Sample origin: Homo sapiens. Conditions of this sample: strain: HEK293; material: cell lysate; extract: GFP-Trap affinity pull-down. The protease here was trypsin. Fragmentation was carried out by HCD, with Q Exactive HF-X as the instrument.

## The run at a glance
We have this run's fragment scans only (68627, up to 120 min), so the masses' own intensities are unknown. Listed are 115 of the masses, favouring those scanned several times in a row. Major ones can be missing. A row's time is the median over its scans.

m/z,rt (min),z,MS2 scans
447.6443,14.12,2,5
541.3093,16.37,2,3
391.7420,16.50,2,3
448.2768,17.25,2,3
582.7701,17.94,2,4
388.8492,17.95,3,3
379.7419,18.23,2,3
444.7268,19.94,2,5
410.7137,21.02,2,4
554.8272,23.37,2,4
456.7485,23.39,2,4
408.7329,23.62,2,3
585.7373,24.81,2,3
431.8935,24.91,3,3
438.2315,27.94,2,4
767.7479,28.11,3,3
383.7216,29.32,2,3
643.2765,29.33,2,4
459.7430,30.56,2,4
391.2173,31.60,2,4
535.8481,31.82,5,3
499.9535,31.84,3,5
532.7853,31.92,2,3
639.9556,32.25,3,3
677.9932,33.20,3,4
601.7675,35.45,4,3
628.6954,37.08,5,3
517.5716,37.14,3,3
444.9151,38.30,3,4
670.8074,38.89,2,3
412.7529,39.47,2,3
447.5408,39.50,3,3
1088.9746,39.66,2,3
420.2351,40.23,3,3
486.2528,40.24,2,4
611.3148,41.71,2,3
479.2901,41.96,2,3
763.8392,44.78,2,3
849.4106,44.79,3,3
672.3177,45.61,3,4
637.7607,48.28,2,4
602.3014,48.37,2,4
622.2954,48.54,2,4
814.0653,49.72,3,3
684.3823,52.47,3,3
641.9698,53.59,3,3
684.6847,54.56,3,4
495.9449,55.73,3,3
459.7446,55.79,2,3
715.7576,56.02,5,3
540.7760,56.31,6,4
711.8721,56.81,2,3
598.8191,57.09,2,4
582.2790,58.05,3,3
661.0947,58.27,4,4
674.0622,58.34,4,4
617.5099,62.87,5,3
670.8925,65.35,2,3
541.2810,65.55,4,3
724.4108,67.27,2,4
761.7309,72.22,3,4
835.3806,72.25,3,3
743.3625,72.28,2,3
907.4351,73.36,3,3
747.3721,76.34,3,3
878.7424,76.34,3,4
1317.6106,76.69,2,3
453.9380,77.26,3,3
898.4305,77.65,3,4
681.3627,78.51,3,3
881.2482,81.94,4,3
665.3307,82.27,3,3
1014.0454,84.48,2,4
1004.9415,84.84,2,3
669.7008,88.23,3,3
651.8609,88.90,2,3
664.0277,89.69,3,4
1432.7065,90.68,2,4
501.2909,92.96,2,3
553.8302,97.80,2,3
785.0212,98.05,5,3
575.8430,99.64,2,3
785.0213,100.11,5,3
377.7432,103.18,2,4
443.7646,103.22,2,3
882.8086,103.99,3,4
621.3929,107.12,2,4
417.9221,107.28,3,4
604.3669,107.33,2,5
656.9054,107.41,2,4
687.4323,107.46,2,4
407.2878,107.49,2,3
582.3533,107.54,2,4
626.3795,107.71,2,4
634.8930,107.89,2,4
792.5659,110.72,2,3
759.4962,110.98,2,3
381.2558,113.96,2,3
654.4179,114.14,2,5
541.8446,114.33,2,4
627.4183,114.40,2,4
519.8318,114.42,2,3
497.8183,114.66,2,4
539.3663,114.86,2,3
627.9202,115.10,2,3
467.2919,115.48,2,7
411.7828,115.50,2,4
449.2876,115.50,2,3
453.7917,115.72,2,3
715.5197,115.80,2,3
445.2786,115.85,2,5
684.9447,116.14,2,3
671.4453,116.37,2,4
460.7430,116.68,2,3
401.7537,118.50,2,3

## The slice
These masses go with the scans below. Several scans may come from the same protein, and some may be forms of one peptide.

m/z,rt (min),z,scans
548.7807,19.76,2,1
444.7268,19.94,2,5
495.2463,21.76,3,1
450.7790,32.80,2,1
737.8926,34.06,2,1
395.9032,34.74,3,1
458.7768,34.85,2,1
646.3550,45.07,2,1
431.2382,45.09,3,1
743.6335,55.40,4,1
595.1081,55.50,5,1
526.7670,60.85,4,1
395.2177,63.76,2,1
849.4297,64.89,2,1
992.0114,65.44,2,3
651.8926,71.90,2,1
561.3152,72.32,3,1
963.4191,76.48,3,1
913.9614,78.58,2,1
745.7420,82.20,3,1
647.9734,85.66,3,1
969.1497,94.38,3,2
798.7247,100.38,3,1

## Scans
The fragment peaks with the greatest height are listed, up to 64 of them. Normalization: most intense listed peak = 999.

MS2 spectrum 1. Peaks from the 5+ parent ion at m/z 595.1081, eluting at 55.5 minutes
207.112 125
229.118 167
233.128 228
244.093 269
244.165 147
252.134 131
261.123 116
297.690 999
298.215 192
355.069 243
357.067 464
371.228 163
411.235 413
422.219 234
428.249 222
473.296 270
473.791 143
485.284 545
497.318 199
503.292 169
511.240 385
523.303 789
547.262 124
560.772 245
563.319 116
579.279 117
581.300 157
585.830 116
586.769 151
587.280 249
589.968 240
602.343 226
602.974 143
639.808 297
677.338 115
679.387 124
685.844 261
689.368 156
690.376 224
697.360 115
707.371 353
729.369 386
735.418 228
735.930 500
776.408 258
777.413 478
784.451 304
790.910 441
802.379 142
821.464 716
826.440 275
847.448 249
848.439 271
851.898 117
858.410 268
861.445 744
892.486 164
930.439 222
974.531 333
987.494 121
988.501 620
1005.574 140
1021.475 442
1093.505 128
Sequence: GADINAPDKHHITPLLSAVYEGHVSCVK
Reliability: 90%
Protein: Myotrophin (MTPN, P58546)
Fragment ions: 244.093 -> b3; 371.228 -> internal LSAV; 511.240 -> y9^2+; 560.772 -> y10^2+; 639.808 -> y12^2+; 685.844 -> b13^2+; 697.360 -> y19^3+; 729.369 -> y7; 790.910 -> b15^2+; 847.448 -> b16^2+; 858.410 -> y8; 1021.475 -> y9

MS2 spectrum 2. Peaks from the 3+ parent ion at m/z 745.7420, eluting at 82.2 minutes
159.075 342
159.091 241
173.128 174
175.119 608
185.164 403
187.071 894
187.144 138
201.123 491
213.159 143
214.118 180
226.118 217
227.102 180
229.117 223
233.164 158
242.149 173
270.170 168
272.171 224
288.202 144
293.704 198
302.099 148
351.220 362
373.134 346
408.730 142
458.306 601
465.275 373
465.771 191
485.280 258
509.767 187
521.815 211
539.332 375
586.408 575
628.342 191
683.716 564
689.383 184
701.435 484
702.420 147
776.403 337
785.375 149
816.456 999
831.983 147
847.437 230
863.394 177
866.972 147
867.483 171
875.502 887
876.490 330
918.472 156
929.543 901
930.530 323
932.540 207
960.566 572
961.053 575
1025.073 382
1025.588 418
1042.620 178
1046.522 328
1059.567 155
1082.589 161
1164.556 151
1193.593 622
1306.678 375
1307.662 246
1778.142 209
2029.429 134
Sequence: ADEGISFRGLFIIDDKGILR
Reliability: 99%
Protein: Peroxiredoxin-1 (PRDX1, Q06830)
Fragment ions: 159.075 -> a2; 173.128 -> internal IS-28; 175.119 -> y1; 187.071 -> b2; 201.123 -> internal IS; 229.117 -> internal ID; 288.202 -> y2; 293.704 -> y5^2+; 302.099 -> internal DEG; 351.220 -> y6^2+; 373.134 -> b4; 408.730 -> y7^2+; 458.306 -> y4; 465.275 -> y8^2+; 521.815 -> y9^2+; 586.408 -> y5; 683.716 -> y18^3+; 701.435 -> y6; 816.456 -> y7; 831.983 -> y14^2+; 875.502 -> y15^2+; 929.543 -> y8; 960.566 -> y17^2+; 1025.073 -> y18^2+; 1025.588 -> y9-17; 1042.620 -> y9; 1046.522 -> b10; 1082.589 -> y19^2+; 1193.593 -> b11; 1306.678 -> b12

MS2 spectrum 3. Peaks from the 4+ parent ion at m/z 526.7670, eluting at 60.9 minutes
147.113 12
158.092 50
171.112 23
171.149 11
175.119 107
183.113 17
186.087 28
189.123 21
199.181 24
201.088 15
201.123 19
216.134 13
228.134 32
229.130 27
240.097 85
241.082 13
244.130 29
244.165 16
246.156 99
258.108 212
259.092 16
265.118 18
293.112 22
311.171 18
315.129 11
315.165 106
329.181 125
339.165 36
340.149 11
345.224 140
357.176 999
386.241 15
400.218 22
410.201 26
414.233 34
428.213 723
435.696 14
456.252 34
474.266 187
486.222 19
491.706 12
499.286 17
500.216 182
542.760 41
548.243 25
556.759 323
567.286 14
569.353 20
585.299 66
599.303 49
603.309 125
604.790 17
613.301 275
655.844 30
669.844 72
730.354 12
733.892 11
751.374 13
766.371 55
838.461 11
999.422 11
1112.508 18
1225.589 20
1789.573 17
Sequence: NAEFDRHELLIYEEVAR
Reliability: 99%
Protein: MAGUK p55 subfamily member 2 (MPP2, Q14168)
Fragment ions: 158.092 -> a2; 175.119 -> y1; 186.087 -> b2; 229.130 -> y2-17; 246.156 -> y2; 315.129 -> b3; 345.224 -> y3; 435.696 -> b7^2+; 456.252 -> y4-18; 474.266 -> y4; 491.706 -> b8-17^2+; 500.216 -> b8^2+; 548.243 -> b9-17^2+; 556.759 -> b9^2+; 585.299 -> y5-18; 603.309 -> y5; 604.790 -> b10-17^2+; 613.301 -> b10^2+; 669.844 -> b11^2+; 751.374 -> b12^2+; 766.371 -> y6; 999.422 -> b8; 1112.508 -> b9; 1225.589 -> b10

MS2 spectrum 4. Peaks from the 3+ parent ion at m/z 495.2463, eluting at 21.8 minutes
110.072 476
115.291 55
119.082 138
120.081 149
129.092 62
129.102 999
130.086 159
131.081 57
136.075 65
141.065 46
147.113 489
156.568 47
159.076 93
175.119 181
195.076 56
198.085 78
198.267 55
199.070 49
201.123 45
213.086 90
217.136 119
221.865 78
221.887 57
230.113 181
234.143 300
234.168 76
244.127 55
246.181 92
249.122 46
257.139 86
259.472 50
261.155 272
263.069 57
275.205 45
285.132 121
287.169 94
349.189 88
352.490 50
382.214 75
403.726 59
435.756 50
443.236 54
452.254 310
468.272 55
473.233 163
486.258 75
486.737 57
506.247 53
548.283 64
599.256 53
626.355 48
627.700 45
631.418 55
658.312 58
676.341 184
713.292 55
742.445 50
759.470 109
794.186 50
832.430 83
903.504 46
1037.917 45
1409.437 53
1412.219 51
Sequence: HFEANNGKLPDNK
Reliability: 99%
Protein: Leucine--tRNA ligase, cytoplasmic (LARS1, Q9P2J5)
Fragment ions: 110.072 -> immonium H; 120.081 -> immonium F; 129.102 -> y1-18; 130.086 -> y1-17; 131.081 -> y2^2+; 147.113 -> y1; 244.127 -> y2-17; 257.139 -> a2; 261.155 -> y2; 285.132 -> b2; 443.236 -> y8^2+; 473.233 -> y4; 506.247 -> b9^2+; 599.256 -> b5; 713.292 -> b6

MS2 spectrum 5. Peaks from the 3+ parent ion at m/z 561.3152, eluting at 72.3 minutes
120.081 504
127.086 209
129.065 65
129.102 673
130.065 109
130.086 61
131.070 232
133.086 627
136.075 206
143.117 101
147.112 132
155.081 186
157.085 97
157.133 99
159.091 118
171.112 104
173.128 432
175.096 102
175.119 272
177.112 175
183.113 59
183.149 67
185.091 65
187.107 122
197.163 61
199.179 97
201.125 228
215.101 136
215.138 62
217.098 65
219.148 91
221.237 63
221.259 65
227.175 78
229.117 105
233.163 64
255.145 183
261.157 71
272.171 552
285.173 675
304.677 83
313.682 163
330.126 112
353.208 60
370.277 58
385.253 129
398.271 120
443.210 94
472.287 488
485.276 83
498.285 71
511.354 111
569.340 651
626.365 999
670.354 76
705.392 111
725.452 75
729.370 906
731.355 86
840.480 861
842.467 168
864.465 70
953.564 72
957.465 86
Sequence: KVGILDVDLCGPSIPR
Reliability: 99%
Protein: Cytosolic Fe-S cluster assembly factor NUBP2 (NUBP2, Q9Y5Y2)
Fragment ions: 127.086 -> internal GP-28; 143.117 -> internal GI-28; 155.081 -> internal GP; 171.112 -> internal GI; 175.119 -> y1; 185.091 -> internal PS; 187.107 -> internal DV-28; 199.179 -> internal IL-28; 215.101 -> internal DV; 217.098 -> internal LC; 227.175 -> internal IL; 229.117 -> internal LD; 255.145 -> y2-17; 272.171 -> y2; 285.173 -> y5^2+; 304.677 -> y6-18^2+; 313.682 -> y6^2+; 330.126 -> internal DVD; 370.277 -> a4; 385.253 -> y3; 398.271 -> b4; 443.210 -> internal LDVD; 472.287 -> y4; 511.354 -> b5; 569.340 -> y5; 626.365 -> y6; 725.452 -> b7; 729.370 -> y7; 840.480 -> b8; 953.564 -> b9; 957.465 -> y9

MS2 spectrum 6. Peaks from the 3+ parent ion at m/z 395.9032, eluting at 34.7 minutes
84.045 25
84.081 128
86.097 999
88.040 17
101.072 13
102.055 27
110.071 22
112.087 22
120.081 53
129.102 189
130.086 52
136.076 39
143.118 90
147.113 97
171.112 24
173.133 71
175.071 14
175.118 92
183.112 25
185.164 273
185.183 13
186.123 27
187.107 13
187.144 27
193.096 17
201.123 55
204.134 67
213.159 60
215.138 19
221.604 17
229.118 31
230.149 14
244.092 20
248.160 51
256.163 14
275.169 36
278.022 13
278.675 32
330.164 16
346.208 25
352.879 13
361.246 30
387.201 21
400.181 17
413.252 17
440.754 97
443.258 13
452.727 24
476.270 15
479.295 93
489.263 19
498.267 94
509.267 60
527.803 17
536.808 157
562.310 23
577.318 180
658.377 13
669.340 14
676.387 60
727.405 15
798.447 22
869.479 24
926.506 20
Sequence: IDSIRGVVAAGK
Reliability: 95%
Protein: MAGUK p55 subfamily member 2 (MPP2, Q14168)
Fragment ions: 84.081 -> immonium K-17; 86.097 -> immonium L/I; 88.040 -> immonium D; 112.087 -> immonium R-17; 129.102 -> y1-18; 130.086 -> y1-17; 143.118 -> internal VA-28; 147.113 -> y1; 171.112 -> internal VA; 186.123 -> y2-18; 187.107 -> y2-17; 201.123 -> a2; 204.134 -> y2; 229.118 -> b2; 256.163 -> internal GVV; 275.169 -> y3; 346.208 -> y4; 479.295 -> y10^2+; 527.803 -> y11-18^2+; 536.808 -> y11^2+

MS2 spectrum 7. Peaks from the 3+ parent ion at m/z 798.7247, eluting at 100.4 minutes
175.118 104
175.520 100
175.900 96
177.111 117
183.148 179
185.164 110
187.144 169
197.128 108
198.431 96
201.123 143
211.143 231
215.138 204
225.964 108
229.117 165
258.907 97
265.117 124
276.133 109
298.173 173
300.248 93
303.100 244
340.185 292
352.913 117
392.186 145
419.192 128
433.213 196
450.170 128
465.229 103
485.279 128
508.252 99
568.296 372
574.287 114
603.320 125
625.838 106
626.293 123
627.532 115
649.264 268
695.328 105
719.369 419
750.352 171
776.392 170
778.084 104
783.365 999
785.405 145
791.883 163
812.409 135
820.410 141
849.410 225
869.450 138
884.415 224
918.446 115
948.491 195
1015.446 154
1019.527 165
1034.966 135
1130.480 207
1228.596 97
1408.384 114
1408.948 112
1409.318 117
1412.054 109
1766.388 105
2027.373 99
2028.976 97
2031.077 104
Sequence: ITTYVSFPLELDMTPFM[Oxidation]ASSK
Reliability: 90%
Protein: Ubiquitin carboxyl-terminal hydrolase 22 (USP22, Q9UPT9)
Fragment ions: 187.144 -> a2; 197.128 -> b2-18; 215.138 -> b2; 298.173 -> b3-18; 340.185 -> internal PLE; 392.186 -> y7^2+; 465.229 -> internal TTYV; 568.296 -> internal PLELD; 719.369 -> y7-64; 783.365 -> y7; 791.883 -> y14^2+; 812.409 -> b7; 820.410 -> y8-64; 884.415 -> y8; 1015.446 -> y9; 1130.480 -> y10

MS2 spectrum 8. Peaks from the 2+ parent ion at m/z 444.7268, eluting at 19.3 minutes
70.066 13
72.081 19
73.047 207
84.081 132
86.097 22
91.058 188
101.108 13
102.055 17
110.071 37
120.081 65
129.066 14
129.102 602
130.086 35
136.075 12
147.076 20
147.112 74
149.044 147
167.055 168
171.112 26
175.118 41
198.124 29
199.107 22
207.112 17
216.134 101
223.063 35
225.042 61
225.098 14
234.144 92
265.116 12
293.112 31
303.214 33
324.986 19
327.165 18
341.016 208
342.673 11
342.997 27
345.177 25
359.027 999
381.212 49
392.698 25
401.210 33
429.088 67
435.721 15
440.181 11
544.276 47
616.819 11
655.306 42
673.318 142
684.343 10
Sequence: SKEYFSK
Reliability: 99%
Protein: Peroxiredoxin-1 (PRDX1, Q06830) (or a close relative)
Fragment ions: 84.081 -> immonium K-17; 101.108 -> immonium K; 102.055 -> immonium E; 120.081 -> immonium F; 129.102 -> y1-18; 130.086 -> y1-17; 136.075 -> immonium Y; 147.112 -> y1; 198.124 -> b2-18; 199.107 -> b2-17; 216.134 -> b2; 234.144 -> y2; 327.165 -> b3-18; 345.177 -> b3; 381.212 -> y3; 392.698 -> y6-17^2+; 401.210 -> y6^2+; 435.721 -> prec-18^2+; 440.181 -> internal EYF; 544.276 -> y4; 655.306 -> b5; 673.318 -> y5

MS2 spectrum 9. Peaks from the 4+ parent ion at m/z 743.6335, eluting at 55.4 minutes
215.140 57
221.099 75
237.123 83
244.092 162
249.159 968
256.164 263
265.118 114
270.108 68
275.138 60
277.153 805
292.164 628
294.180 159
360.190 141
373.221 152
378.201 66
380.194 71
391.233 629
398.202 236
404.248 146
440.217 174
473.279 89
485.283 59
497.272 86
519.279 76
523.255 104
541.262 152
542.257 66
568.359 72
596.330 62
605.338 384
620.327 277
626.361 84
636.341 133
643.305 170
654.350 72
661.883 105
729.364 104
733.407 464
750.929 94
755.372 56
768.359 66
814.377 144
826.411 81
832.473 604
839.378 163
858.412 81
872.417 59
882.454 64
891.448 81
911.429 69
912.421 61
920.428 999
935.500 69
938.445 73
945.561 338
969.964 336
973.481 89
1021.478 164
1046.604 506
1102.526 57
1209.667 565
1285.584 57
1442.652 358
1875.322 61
The same neutral mass as scan 1, in a different charge state and at about the same time. Recurring here: scan 1's b3, y7, y8 and y9.
Sequence: GADINAPDKHHITPLLSAVYEGHVSCVK
Reliability: 60%
Protein: Myotrophin (MTPN, P58546), if the peptide is right
Fragment ions: 244.092 -> b3; 542.257 -> b6; 654.350 -> y6-18; 729.364 -> y7; 858.412 -> y8; 882.454 -> b17-17^2+; 1021.478 -> y9; 1102.526 -> y10-18
Another precursor seems to contribute: YLYTLVITDKEK (2+), giving 277.153 -> b2; 404.248 -> y3; 440.217 -> b3; 519.279 -> y4; 541.262 -> b4; 620.327 -> y5; 733.407 -> y6; 832.473 -> y7; 945.561 -> y8; 1046.604 -> y9; 1209.667 -> y10

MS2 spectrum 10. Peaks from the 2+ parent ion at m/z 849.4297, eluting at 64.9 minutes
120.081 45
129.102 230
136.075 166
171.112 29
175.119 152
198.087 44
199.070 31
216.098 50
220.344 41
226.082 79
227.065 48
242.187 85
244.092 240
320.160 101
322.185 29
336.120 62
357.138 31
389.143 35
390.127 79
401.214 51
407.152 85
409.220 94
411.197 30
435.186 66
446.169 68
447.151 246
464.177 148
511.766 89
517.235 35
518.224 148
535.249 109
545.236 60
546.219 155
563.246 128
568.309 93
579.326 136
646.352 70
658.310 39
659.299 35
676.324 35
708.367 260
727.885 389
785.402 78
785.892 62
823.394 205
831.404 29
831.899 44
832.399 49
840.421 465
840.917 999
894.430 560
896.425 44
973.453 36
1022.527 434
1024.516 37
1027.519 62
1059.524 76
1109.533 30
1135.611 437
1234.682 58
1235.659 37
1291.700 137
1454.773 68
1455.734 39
Sequence: QDYGVLKADEGISFR
Reliability: 99%
Protein: Peroxiredoxin-1 (PRDX1, Q06830)
Fragment ions: 120.081 -> immonium F; 136.075 -> immonium Y; 171.112 -> internal GI; 175.119 -> y1; 216.098 -> a2; 226.082 -> b2-18; 227.065 -> b2-17; 242.187 -> internal LK; 244.092 -> b2; 320.160 -> internal YGV; 322.185 -> y2; 336.120 -> internal DYG; 389.143 -> b3-18; 390.127 -> b3-17; 407.152 -> b3; 409.220 -> y3; 435.186 -> internal DYGV; 446.169 -> b4-18; 447.151 -> b4-17; 464.177 -> b4; 511.766 -> y9^2+; 535.249 -> a5; 545.236 -> b5-18; 546.219 -> b5-17; 563.246 -> b5; 568.309 -> y10^2+; 579.326 -> y5; 646.352 -> y12^2+; 659.299 -> b6-17; 676.324 -> b6; 708.367 -> y6; 727.885 -> y13^2+; 785.402 -> y14^2+; 823.394 -> y7; 840.421 -> prec-18^2+; 840.917 -> prec-17^2+; 894.430 -> y8; 973.453 -> b9-17; 1022.527 -> y9; 1135.611 -> y10; 1234.682 -> y11; 1291.700 -> y12; 1454.773 -> y13

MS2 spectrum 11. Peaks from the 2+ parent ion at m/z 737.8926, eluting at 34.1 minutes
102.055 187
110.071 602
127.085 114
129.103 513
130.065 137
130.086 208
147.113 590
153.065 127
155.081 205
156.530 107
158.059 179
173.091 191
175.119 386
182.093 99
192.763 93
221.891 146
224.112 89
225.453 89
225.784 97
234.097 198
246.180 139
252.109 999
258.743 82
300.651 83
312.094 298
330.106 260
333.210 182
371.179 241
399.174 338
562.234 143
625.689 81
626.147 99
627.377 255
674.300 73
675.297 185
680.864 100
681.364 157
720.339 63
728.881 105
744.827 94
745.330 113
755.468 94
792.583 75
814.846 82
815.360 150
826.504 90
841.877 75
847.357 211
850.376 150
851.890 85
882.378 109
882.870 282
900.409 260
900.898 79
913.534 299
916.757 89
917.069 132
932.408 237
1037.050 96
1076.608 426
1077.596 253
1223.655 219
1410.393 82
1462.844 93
Sequence: GGHFYSAKPEILR
Reliability: 99%
Protein: DNA mismatch repair protein Msh6 (MSH6, P52701)
Fragment ions: 102.055 -> immonium E; 110.071 -> immonium H; 175.119 -> y1; 224.112 -> a3; 234.097 -> b3-18; 252.109 -> b3; 371.179 -> a4; 399.174 -> b4; 562.234 -> b5; 627.377 -> y5; 680.864 -> y11^2+; 681.364 -> y11^2+ M+1; 728.881 -> prec-18^2+; 755.468 -> y6; 826.504 -> y7; 913.534 -> y8; 1076.608 -> y9; 1223.655 -> y10

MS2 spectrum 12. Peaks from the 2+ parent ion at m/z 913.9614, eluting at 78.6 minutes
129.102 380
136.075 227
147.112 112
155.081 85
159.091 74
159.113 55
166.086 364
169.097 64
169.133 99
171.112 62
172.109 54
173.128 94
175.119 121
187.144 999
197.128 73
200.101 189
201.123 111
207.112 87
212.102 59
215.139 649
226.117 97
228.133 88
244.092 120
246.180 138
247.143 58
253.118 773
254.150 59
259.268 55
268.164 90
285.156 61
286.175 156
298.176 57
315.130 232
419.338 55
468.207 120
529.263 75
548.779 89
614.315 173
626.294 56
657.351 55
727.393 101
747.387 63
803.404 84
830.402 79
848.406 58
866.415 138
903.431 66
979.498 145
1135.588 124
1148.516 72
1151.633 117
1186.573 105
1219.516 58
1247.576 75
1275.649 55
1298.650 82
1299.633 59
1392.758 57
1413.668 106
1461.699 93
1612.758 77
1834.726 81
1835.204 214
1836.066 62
Sequence: TIAQDYGVLKADEGISF
Reliability: 99%
Protein: Peroxiredoxin-1 (PRDX1, Q06830)
Fragment ions: 136.075 -> immonium Y; 166.086 -> y1; 171.112 -> internal GI; 173.128 -> internal IS-28; 187.144 -> a2; 197.128 -> b2-18; 200.101 -> internal AQ; 201.123 -> internal IS; 215.139 -> b2; 244.092 -> internal QD; 253.118 -> y2; 268.164 -> b3-18; 286.175 -> b3; 315.130 -> internal AQD; 529.263 -> b5; 830.402 -> b8-18; 848.406 -> b8; 866.415 -> y8; 979.498 -> y9; 1135.588 -> y11; 1275.649 -> b12; 1298.650 -> y12; 1413.668 -> y13; 1461.699 -> b14; 1612.758 -> y15

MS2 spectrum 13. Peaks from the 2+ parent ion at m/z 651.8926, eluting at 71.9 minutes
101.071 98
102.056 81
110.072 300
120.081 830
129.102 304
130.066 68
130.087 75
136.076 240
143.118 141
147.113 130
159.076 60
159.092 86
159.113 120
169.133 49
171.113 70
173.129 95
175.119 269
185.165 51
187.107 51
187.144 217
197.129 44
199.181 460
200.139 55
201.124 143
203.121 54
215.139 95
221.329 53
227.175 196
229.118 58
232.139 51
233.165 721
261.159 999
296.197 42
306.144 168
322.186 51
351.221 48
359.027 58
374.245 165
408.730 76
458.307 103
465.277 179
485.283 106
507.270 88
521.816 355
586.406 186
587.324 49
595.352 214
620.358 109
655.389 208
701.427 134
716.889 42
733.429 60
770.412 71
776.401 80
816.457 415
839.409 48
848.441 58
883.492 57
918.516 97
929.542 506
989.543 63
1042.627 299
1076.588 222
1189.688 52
Compared with scan 2, this peptide measures about 932.43 Da lighter. Recurring here: scan 2's y6, y6^2+, y7, y7^2+, y8, y8^2+, y9 and y9^2+. Shifted by that mass: scan 2's b11 to 261.159 (b2 here), b12 to 374.245 (b3 here).
Sequence: LFIIDDKGILR
Reliability: 99%
Protein: Peroxiredoxin-1 (PRDX1, Q06830) (or a close relative)
Fragment ions: 120.081 -> immonium F; 143.118 -> internal GI-28; 171.113 -> internal GI; 175.119 -> y1; 199.181 -> internal II-28; 201.124 -> internal ID-28; 227.175 -> internal II; 229.118 -> internal ID; 233.165 -> a2; 261.159 -> b2; 351.221 -> y6^2+; 374.245 -> b3; 408.730 -> y7^2+; 458.307 -> y4; 465.277 -> y8^2+; 521.816 -> y9^2+; 586.406 -> y5; 595.352 -> y10^2+; 701.427 -> y6; 816.457 -> y7; 929.542 -> y8; 1042.627 -> y9; 1189.688 -> y10

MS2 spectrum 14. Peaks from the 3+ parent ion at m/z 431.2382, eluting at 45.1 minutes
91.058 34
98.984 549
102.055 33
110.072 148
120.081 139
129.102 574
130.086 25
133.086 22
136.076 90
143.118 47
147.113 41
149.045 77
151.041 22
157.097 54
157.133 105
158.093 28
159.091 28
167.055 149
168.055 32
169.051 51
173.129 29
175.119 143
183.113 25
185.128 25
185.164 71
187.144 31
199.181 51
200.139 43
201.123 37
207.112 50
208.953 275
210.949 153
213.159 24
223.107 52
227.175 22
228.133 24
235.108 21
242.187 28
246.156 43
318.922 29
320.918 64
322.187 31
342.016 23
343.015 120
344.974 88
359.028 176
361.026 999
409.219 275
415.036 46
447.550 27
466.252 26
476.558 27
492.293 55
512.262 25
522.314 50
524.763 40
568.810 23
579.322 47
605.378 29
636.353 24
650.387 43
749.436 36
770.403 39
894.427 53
Compared with scan 10, this peptide measures about 406.15 Da lighter. Shared peaks include that scan's y1, y2, y3, y5 and y8. Shifted by that mass: that scan's b5 to 157.097 (b2 here).
Sequence: GVLKADEGISFR
Reliability: 95%
Protein: Peroxiredoxin-1 (PRDX1, Q06830)
Fragment ions: 102.055 -> immonium E; 120.081 -> immonium F; 129.102 -> a2; 157.097 -> b2; 158.093 -> y1-17; 175.119 -> y1; 242.187 -> a3; 322.187 -> y2; 409.219 -> y3; 579.322 -> y5; 770.403 -> b8; 894.427 -> y8

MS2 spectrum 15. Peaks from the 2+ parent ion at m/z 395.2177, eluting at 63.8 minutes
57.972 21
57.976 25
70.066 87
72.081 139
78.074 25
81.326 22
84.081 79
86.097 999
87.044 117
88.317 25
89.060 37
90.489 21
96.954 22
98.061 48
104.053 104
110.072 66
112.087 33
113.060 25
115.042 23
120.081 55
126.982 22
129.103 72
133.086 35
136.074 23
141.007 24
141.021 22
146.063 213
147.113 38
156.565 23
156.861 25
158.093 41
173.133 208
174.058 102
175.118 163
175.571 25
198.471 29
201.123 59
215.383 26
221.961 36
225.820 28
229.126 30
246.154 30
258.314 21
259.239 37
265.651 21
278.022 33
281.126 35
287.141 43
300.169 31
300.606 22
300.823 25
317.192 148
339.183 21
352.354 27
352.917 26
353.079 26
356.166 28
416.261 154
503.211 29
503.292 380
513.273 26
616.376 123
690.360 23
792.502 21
Sequence: [Acetyl]-MLSAVAR
Reliability: 90%
Alternative assignments: [Acetyl]-MLSVAAR (confidence 5%)
Protein: Dehydrogenase/reductase SDR family member 2, mitochondrial (DHRS2, Q13268)
Fragment ions, taking the likeliest candidate: 72.081 -> immonium V; 86.097 -> immonium L/I; 104.053 -> immonium M; 112.087 -> immonium R-17; 146.063 -> a1; 158.093 -> y1-17; 174.058 -> b1; 175.118 -> y1; 201.123 -> internal LS; 229.126 -> y2-17; 246.154 -> y2; 287.141 -> b2; 356.166 -> b3-18; 416.261 -> y4; 503.292 -> y5; 616.376 -> y6

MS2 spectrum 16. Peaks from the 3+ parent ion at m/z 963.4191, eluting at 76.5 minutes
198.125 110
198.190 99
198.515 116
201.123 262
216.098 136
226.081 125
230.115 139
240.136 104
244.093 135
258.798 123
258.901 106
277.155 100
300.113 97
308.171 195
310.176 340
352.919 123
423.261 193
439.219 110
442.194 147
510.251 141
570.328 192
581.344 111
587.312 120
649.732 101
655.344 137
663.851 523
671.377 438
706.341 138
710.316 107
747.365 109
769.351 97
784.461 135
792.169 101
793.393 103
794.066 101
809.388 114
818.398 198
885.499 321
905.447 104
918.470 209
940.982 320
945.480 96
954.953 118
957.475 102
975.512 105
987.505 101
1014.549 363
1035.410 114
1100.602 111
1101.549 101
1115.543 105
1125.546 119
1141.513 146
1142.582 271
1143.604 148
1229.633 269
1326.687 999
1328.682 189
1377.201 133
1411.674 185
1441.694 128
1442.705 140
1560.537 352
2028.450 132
Sequence: LGHMACMVENECEDPSQETITFLYK
Reliability: 90%
Protein: DNA mismatch repair protein Msh6 (MSH6, P52701)
Fragment ions: 216.098 -> internal SQ; 226.081 -> internal EN-18; 244.093 -> internal EN; 277.155 -> y4-17^2+; 308.171 -> b3; 310.176 -> y2; 423.261 -> y3; 439.219 -> b4; 442.194 -> internal PSQE; 510.251 -> b5; 570.328 -> y4; 655.344 -> y11-17^2+; 663.851 -> y11^2+; 671.377 -> y5; 784.461 -> y6; 885.499 -> y7; 1014.549 -> y8; 1229.633 -> y10; 1326.687 -> y11

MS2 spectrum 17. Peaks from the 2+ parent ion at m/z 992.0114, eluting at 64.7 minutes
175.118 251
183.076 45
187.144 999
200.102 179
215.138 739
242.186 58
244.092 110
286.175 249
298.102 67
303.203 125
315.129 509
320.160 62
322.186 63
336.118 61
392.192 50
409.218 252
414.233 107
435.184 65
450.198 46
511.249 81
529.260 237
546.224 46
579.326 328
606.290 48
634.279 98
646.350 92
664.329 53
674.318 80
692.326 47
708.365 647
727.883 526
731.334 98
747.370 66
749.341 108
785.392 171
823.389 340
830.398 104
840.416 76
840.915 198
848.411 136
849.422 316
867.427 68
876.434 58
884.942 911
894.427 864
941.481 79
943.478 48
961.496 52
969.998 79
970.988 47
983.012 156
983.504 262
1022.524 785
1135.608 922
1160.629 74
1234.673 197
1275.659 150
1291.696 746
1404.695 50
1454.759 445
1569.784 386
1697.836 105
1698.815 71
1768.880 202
Against scan 12, the neutral mass is about 156.10 Da heavier. The peaks in common include scan 12's b2, b3, b5, b8 and b12. Shifted by that mass: scan 12's y1 to 322.186 (y2 here), y2 to 409.218 (y3 here), y8 to 1022.524 (y9 here), y9 to 1135.608 (y10 here), y11 to 1291.696 (y12 here).
Sequence: TIAQDYGVLKADEGISFR
Reliability: 99%
Protein: Peroxiredoxin-1 (PRDX1, Q06830)
Fragment ions: 175.118 -> y1; 187.144 -> a2; 200.102 -> internal AQ; 215.138 -> b2; 242.186 -> internal LK; 244.092 -> internal QD; 286.175 -> b3; 315.129 -> internal AQD; 320.160 -> internal YGV; 322.186 -> y2; 336.118 -> internal DYG; 392.192 -> y3-17; 409.218 -> y3; 414.233 -> b4; 435.184 -> internal DYGV; 511.249 -> b5-18; 529.260 -> b5; 579.326 -> y5; 646.350 -> y12^2+; 664.329 -> a6; 674.318 -> b6-18; 692.326 -> b6; 708.365 -> y6; 727.883 -> y13^2+; 731.334 -> b7-18; 749.341 -> b7; 785.392 -> y14^2+; 823.389 -> y7; 830.398 -> b8-18; 840.416 -> y15-18^2+; 840.915 -> y15-17^2+; 848.411 -> b8; 849.422 -> y15^2+; 884.942 -> y16^2+; 894.427 -> y8; 941.481 -> y17^2+; 943.478 -> b9-18; 961.496 -> b9; 983.012 -> prec-18^2+; 983.504 -> prec-17^2+; 1022.524 -> y9; 1135.608 -> y10; 1160.629 -> b11; 1234.673 -> y11; 1275.659 -> b12; 1291.696 -> y12; 1404.695 -> b13; 1454.759 -> y13; 1569.784 -> y14; 1697.836 -> y15; 1768.880 -> y16

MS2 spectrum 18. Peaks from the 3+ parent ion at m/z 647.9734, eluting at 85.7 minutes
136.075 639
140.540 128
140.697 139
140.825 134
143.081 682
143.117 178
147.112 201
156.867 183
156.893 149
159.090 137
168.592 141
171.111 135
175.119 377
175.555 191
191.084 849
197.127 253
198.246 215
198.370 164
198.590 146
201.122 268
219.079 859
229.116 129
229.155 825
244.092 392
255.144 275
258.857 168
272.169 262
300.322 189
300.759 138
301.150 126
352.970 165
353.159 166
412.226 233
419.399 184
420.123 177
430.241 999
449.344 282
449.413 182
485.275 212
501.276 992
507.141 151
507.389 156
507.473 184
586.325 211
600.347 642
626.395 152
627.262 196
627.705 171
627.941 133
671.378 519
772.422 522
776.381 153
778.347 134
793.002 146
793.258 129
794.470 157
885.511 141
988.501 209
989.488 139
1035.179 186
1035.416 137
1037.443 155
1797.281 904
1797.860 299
Sequence: SMIDDTYQCLTAVAGTPR
Reliability: 99%
Protein: Neurochondrin (NCDN, Q9UBB6)
Fragment ions: 136.075 -> immonium Y; 143.117 -> internal AV-28; 171.111 -> internal AV; 175.119 -> y1; 191.084 -> a2; 201.122 -> internal ID-28; 219.079 -> b2; 229.116 -> internal ID; 255.144 -> y2-17; 272.169 -> y2; 412.226 -> y4-18; 430.241 -> y4; 501.276 -> y5; 600.347 -> y6; 671.378 -> y7; 772.422 -> y8; 885.511 -> y9

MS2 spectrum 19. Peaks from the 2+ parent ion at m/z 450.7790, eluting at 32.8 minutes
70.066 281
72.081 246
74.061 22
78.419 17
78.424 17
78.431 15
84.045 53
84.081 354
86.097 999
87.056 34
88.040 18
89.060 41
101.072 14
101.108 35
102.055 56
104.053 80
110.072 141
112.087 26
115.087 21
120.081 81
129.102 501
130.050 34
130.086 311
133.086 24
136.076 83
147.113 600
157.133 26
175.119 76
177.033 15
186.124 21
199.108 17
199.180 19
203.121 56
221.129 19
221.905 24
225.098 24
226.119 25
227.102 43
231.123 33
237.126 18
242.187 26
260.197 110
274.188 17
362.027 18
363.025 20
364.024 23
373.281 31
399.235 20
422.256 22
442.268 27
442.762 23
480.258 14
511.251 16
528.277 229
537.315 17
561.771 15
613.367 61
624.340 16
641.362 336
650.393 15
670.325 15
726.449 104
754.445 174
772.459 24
Sequence: RELELLK
Reliability: 60%
Alternative assignments: LREEILK (confidence 20%)
Protein: Ubiquitin carboxyl-terminal hydrolase 22 (USP22, Q9UPT9) (or a close relative), if the peptide is right
Fragment ions, taking the likeliest candidate: 84.045 -> immonium E-18; 84.081 -> immonium K-17; 86.097 -> immonium L/I; 101.108 -> immonium K; 102.055 -> immonium E; 112.087 -> immonium R-17; 129.102 -> y1-18; 130.086 -> y1-17; 147.113 -> y1; 242.187 -> y2-18; 260.197 -> y2; 373.281 -> y3; 399.235 -> b3; 442.268 -> prec-17^2+; 511.251 -> b4-17; 528.277 -> b4; 613.367 -> a5; 624.340 -> b5-17; 641.362 -> b5; 726.449 -> a6; 754.445 -> b6

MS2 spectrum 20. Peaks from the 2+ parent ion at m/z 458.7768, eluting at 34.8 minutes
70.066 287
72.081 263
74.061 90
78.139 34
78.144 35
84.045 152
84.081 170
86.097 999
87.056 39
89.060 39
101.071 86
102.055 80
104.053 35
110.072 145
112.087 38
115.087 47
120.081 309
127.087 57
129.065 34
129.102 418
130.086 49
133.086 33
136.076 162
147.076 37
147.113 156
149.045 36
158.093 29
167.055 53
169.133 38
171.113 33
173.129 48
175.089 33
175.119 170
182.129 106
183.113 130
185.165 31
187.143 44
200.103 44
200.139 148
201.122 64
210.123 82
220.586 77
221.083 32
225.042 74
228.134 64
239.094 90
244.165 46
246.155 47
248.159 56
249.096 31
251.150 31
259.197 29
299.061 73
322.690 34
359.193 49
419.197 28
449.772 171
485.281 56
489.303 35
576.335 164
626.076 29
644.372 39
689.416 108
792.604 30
Sequence: QVISLQTK
Reliability: 99%
Protein: DNA mismatch repair protein Msh6 (MSH6, P52701)
Fragment ions: 72.081 -> immonium V; 74.061 -> immonium T; 84.045 -> immonium Q-17; 84.081 -> immonium K-17; 86.097 -> immonium L/I; 101.071 -> a1; 129.102 -> y1-18; 130.086 -> y1-17; 147.113 -> y1; 200.139 -> a2; 210.123 -> b2-18; 228.134 -> b2; 248.159 -> y2; 359.193 -> y3-17; 449.772 -> prec-18^2+; 489.303 -> y4; 576.335 -> y5; 689.416 -> y6

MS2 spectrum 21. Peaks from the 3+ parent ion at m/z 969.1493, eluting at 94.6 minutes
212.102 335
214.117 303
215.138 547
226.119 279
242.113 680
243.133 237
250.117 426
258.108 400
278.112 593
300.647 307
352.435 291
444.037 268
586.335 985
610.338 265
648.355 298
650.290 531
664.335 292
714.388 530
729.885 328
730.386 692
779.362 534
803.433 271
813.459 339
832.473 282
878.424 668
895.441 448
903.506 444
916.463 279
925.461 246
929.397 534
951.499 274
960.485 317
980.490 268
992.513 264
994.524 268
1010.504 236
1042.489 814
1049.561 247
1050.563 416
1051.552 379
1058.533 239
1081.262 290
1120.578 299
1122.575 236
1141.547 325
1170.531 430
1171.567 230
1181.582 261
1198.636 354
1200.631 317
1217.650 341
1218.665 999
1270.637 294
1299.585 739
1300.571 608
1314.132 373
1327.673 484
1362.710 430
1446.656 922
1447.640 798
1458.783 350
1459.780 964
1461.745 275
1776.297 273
Sequence: TLEEGHDFIQEFPGSPAFAALTSIAQ[Deamidated]K
Reliability: 85%
Protein: Cytosolic Fe-S cluster assembly factor NUBP2 (NUBP2, Q9Y5Y2)
Fragment ions: 215.138 -> b2; 242.113 -> internal PGS; 648.355 -> y6; 650.290 -> b11^2+; 730.386 -> y15^2+; 832.473 -> y8; 903.506 -> y9; 929.397 -> b8; 980.490 -> y19-17^2+; 1042.489 -> b9; 1050.563 -> y10; 1170.531 -> b10; 1171.567 -> b22-17^2+; 1218.665 -> y12; 1299.585 -> b11; 1362.710 -> y14; 1446.656 -> b12; 1459.780 -> y15

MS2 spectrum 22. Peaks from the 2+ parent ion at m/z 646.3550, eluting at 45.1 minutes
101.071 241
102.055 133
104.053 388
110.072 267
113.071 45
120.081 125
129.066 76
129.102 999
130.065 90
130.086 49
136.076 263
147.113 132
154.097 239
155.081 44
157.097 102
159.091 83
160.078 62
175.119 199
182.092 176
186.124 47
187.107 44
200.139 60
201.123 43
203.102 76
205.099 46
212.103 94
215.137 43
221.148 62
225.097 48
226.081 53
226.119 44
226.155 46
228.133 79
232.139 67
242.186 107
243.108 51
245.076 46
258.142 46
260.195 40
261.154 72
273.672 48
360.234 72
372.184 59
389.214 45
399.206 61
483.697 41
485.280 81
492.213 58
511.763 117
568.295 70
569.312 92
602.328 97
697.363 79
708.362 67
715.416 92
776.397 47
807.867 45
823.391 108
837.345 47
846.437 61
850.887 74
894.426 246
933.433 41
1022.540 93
The same neutral mass as scan 14, in a different charge state and at about the same time. Recurring here: that scan's b2, y1 and y8.
Sequence: GVLKADEGISFR
Reliability: 99%
Protein: Peroxiredoxin-1 (PRDX1, Q06830)
Fragment ions: 102.055 -> immonium E; 120.081 -> immonium F; 129.102 -> a2; 157.097 -> b2; 175.119 -> y1; 242.186 -> a3; 258.142 -> internal GIS; 511.763 -> y9^2+; 708.362 -> y6; 823.391 -> y7; 894.426 -> y8; 1022.540 -> y9

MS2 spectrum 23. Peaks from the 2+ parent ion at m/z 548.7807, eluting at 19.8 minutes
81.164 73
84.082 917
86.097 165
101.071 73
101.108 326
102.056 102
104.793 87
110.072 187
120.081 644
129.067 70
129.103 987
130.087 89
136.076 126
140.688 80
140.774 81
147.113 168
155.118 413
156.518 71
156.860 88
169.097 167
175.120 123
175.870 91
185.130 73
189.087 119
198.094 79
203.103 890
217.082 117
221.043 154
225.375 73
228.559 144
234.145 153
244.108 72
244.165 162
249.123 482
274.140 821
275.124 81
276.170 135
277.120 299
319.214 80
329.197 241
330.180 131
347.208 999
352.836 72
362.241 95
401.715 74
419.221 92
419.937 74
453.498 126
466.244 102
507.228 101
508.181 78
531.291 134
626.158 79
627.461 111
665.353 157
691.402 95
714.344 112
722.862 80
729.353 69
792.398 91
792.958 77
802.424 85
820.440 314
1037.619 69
Sequence: FEEETVKSK
Reliability: 99%
Protein: Eukaryotic translation initiation factor 5B (EIF5B, O60841)
Fragment ions: 84.082 -> immonium K-17; 101.108 -> immonium K; 102.056 -> immonium E; 120.081 -> immonium F; 129.103 -> y1-18; 130.087 -> y1-17; 147.113 -> y1; 234.145 -> y2; 249.123 -> a2; 277.120 -> b2; 362.241 -> y3; 401.715 -> y7-18^2+; 466.244 -> y8-18^2+; 691.402 -> y6; 802.424 -> y7-18; 820.440 -> y7

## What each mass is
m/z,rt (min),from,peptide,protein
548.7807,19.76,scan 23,FEEETVKSK,EIF5B
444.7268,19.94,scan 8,SKEYFSK,PRDX1 (or a close relative)
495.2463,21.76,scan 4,HFEANNGKLPDNK,LARS1
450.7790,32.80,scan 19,RELELLK (uncertain),"USP22 (or a close relative), if the peptide is right"
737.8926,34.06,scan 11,GGHFYSAKPEILR,MSH6
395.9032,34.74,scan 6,IDSIRGVVAAGK,MPP2
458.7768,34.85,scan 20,QVISLQTK,MSH6
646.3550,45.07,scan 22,GVLKADEGISFR,PRDX1
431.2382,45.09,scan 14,GVLKADEGISFR,PRDX1
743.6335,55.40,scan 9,GADINAPDKHHITPLLSAVYEGHVSCVK (uncertain),"MTPN, if the peptide is right"
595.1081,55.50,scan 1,GADINAPDKHHITPLLSAVYEGHVSCVK,MTPN
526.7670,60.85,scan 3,NAEFDRHELLIYEEVAR,MPP2
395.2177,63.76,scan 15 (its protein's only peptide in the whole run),[Acetyl]-MLSAVAR,DHRS2 (rests on one peptide)
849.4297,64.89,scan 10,QDYGVLKADEGISFR,PRDX1
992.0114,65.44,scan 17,TIAQDYGVLKADEGISFR,PRDX1
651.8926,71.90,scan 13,LFIIDDKGILR,PRDX1 (or a close relative)
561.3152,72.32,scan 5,KVGILDVDLCGPSIPR,NUBP2
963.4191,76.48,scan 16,LGHMACMVENECEDPSQETITFLYK,MSH6
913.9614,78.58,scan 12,TIAQDYGVLKADEGISF,PRDX1
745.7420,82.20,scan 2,ADEGISFRGLFIIDDKGILR,PRDX1
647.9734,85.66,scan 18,SMIDDTYQCLTAVAGTPR,NCDN
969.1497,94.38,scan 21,TLEEGHDFIQEFPGSPAFAALTSIAQ[Deamidated]K,NUBP2
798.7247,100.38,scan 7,ITTYVSFPLELDMTPFM[Oxidation]ASSK,USP22

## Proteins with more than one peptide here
- Scans 2, 8, 10, 12, 13, 14, 17 and 22: 7 peptides of Peroxiredoxin-1 (PRDX1, Q06830). These scans cover residues 111-140 and 191-197 of its 199 residues. 2 of the peptides could also come from a close relative.
- Scans 3 and 6: 2 peptides of MAGUK p55 subfamily member 2 (MPP2, Q14168). These scans cover residues 352-368 and 455-466 of its 576 residues.
- Scans 5 and 21: 2 peptides of Cytosolic Fe-S cluster assembly factor NUBP2 (NUBP2, Q9Y5Y2). These scans cover residues 45-60 and 235-261 of its 271 residues.
- Scans 11, 16 and 20: 3 peptides of DNA mismatch repair protein Msh6 (MSH6, P52701). These scans cover residues 162-174, 889-896 and 1264-1288 of its 1360 residues.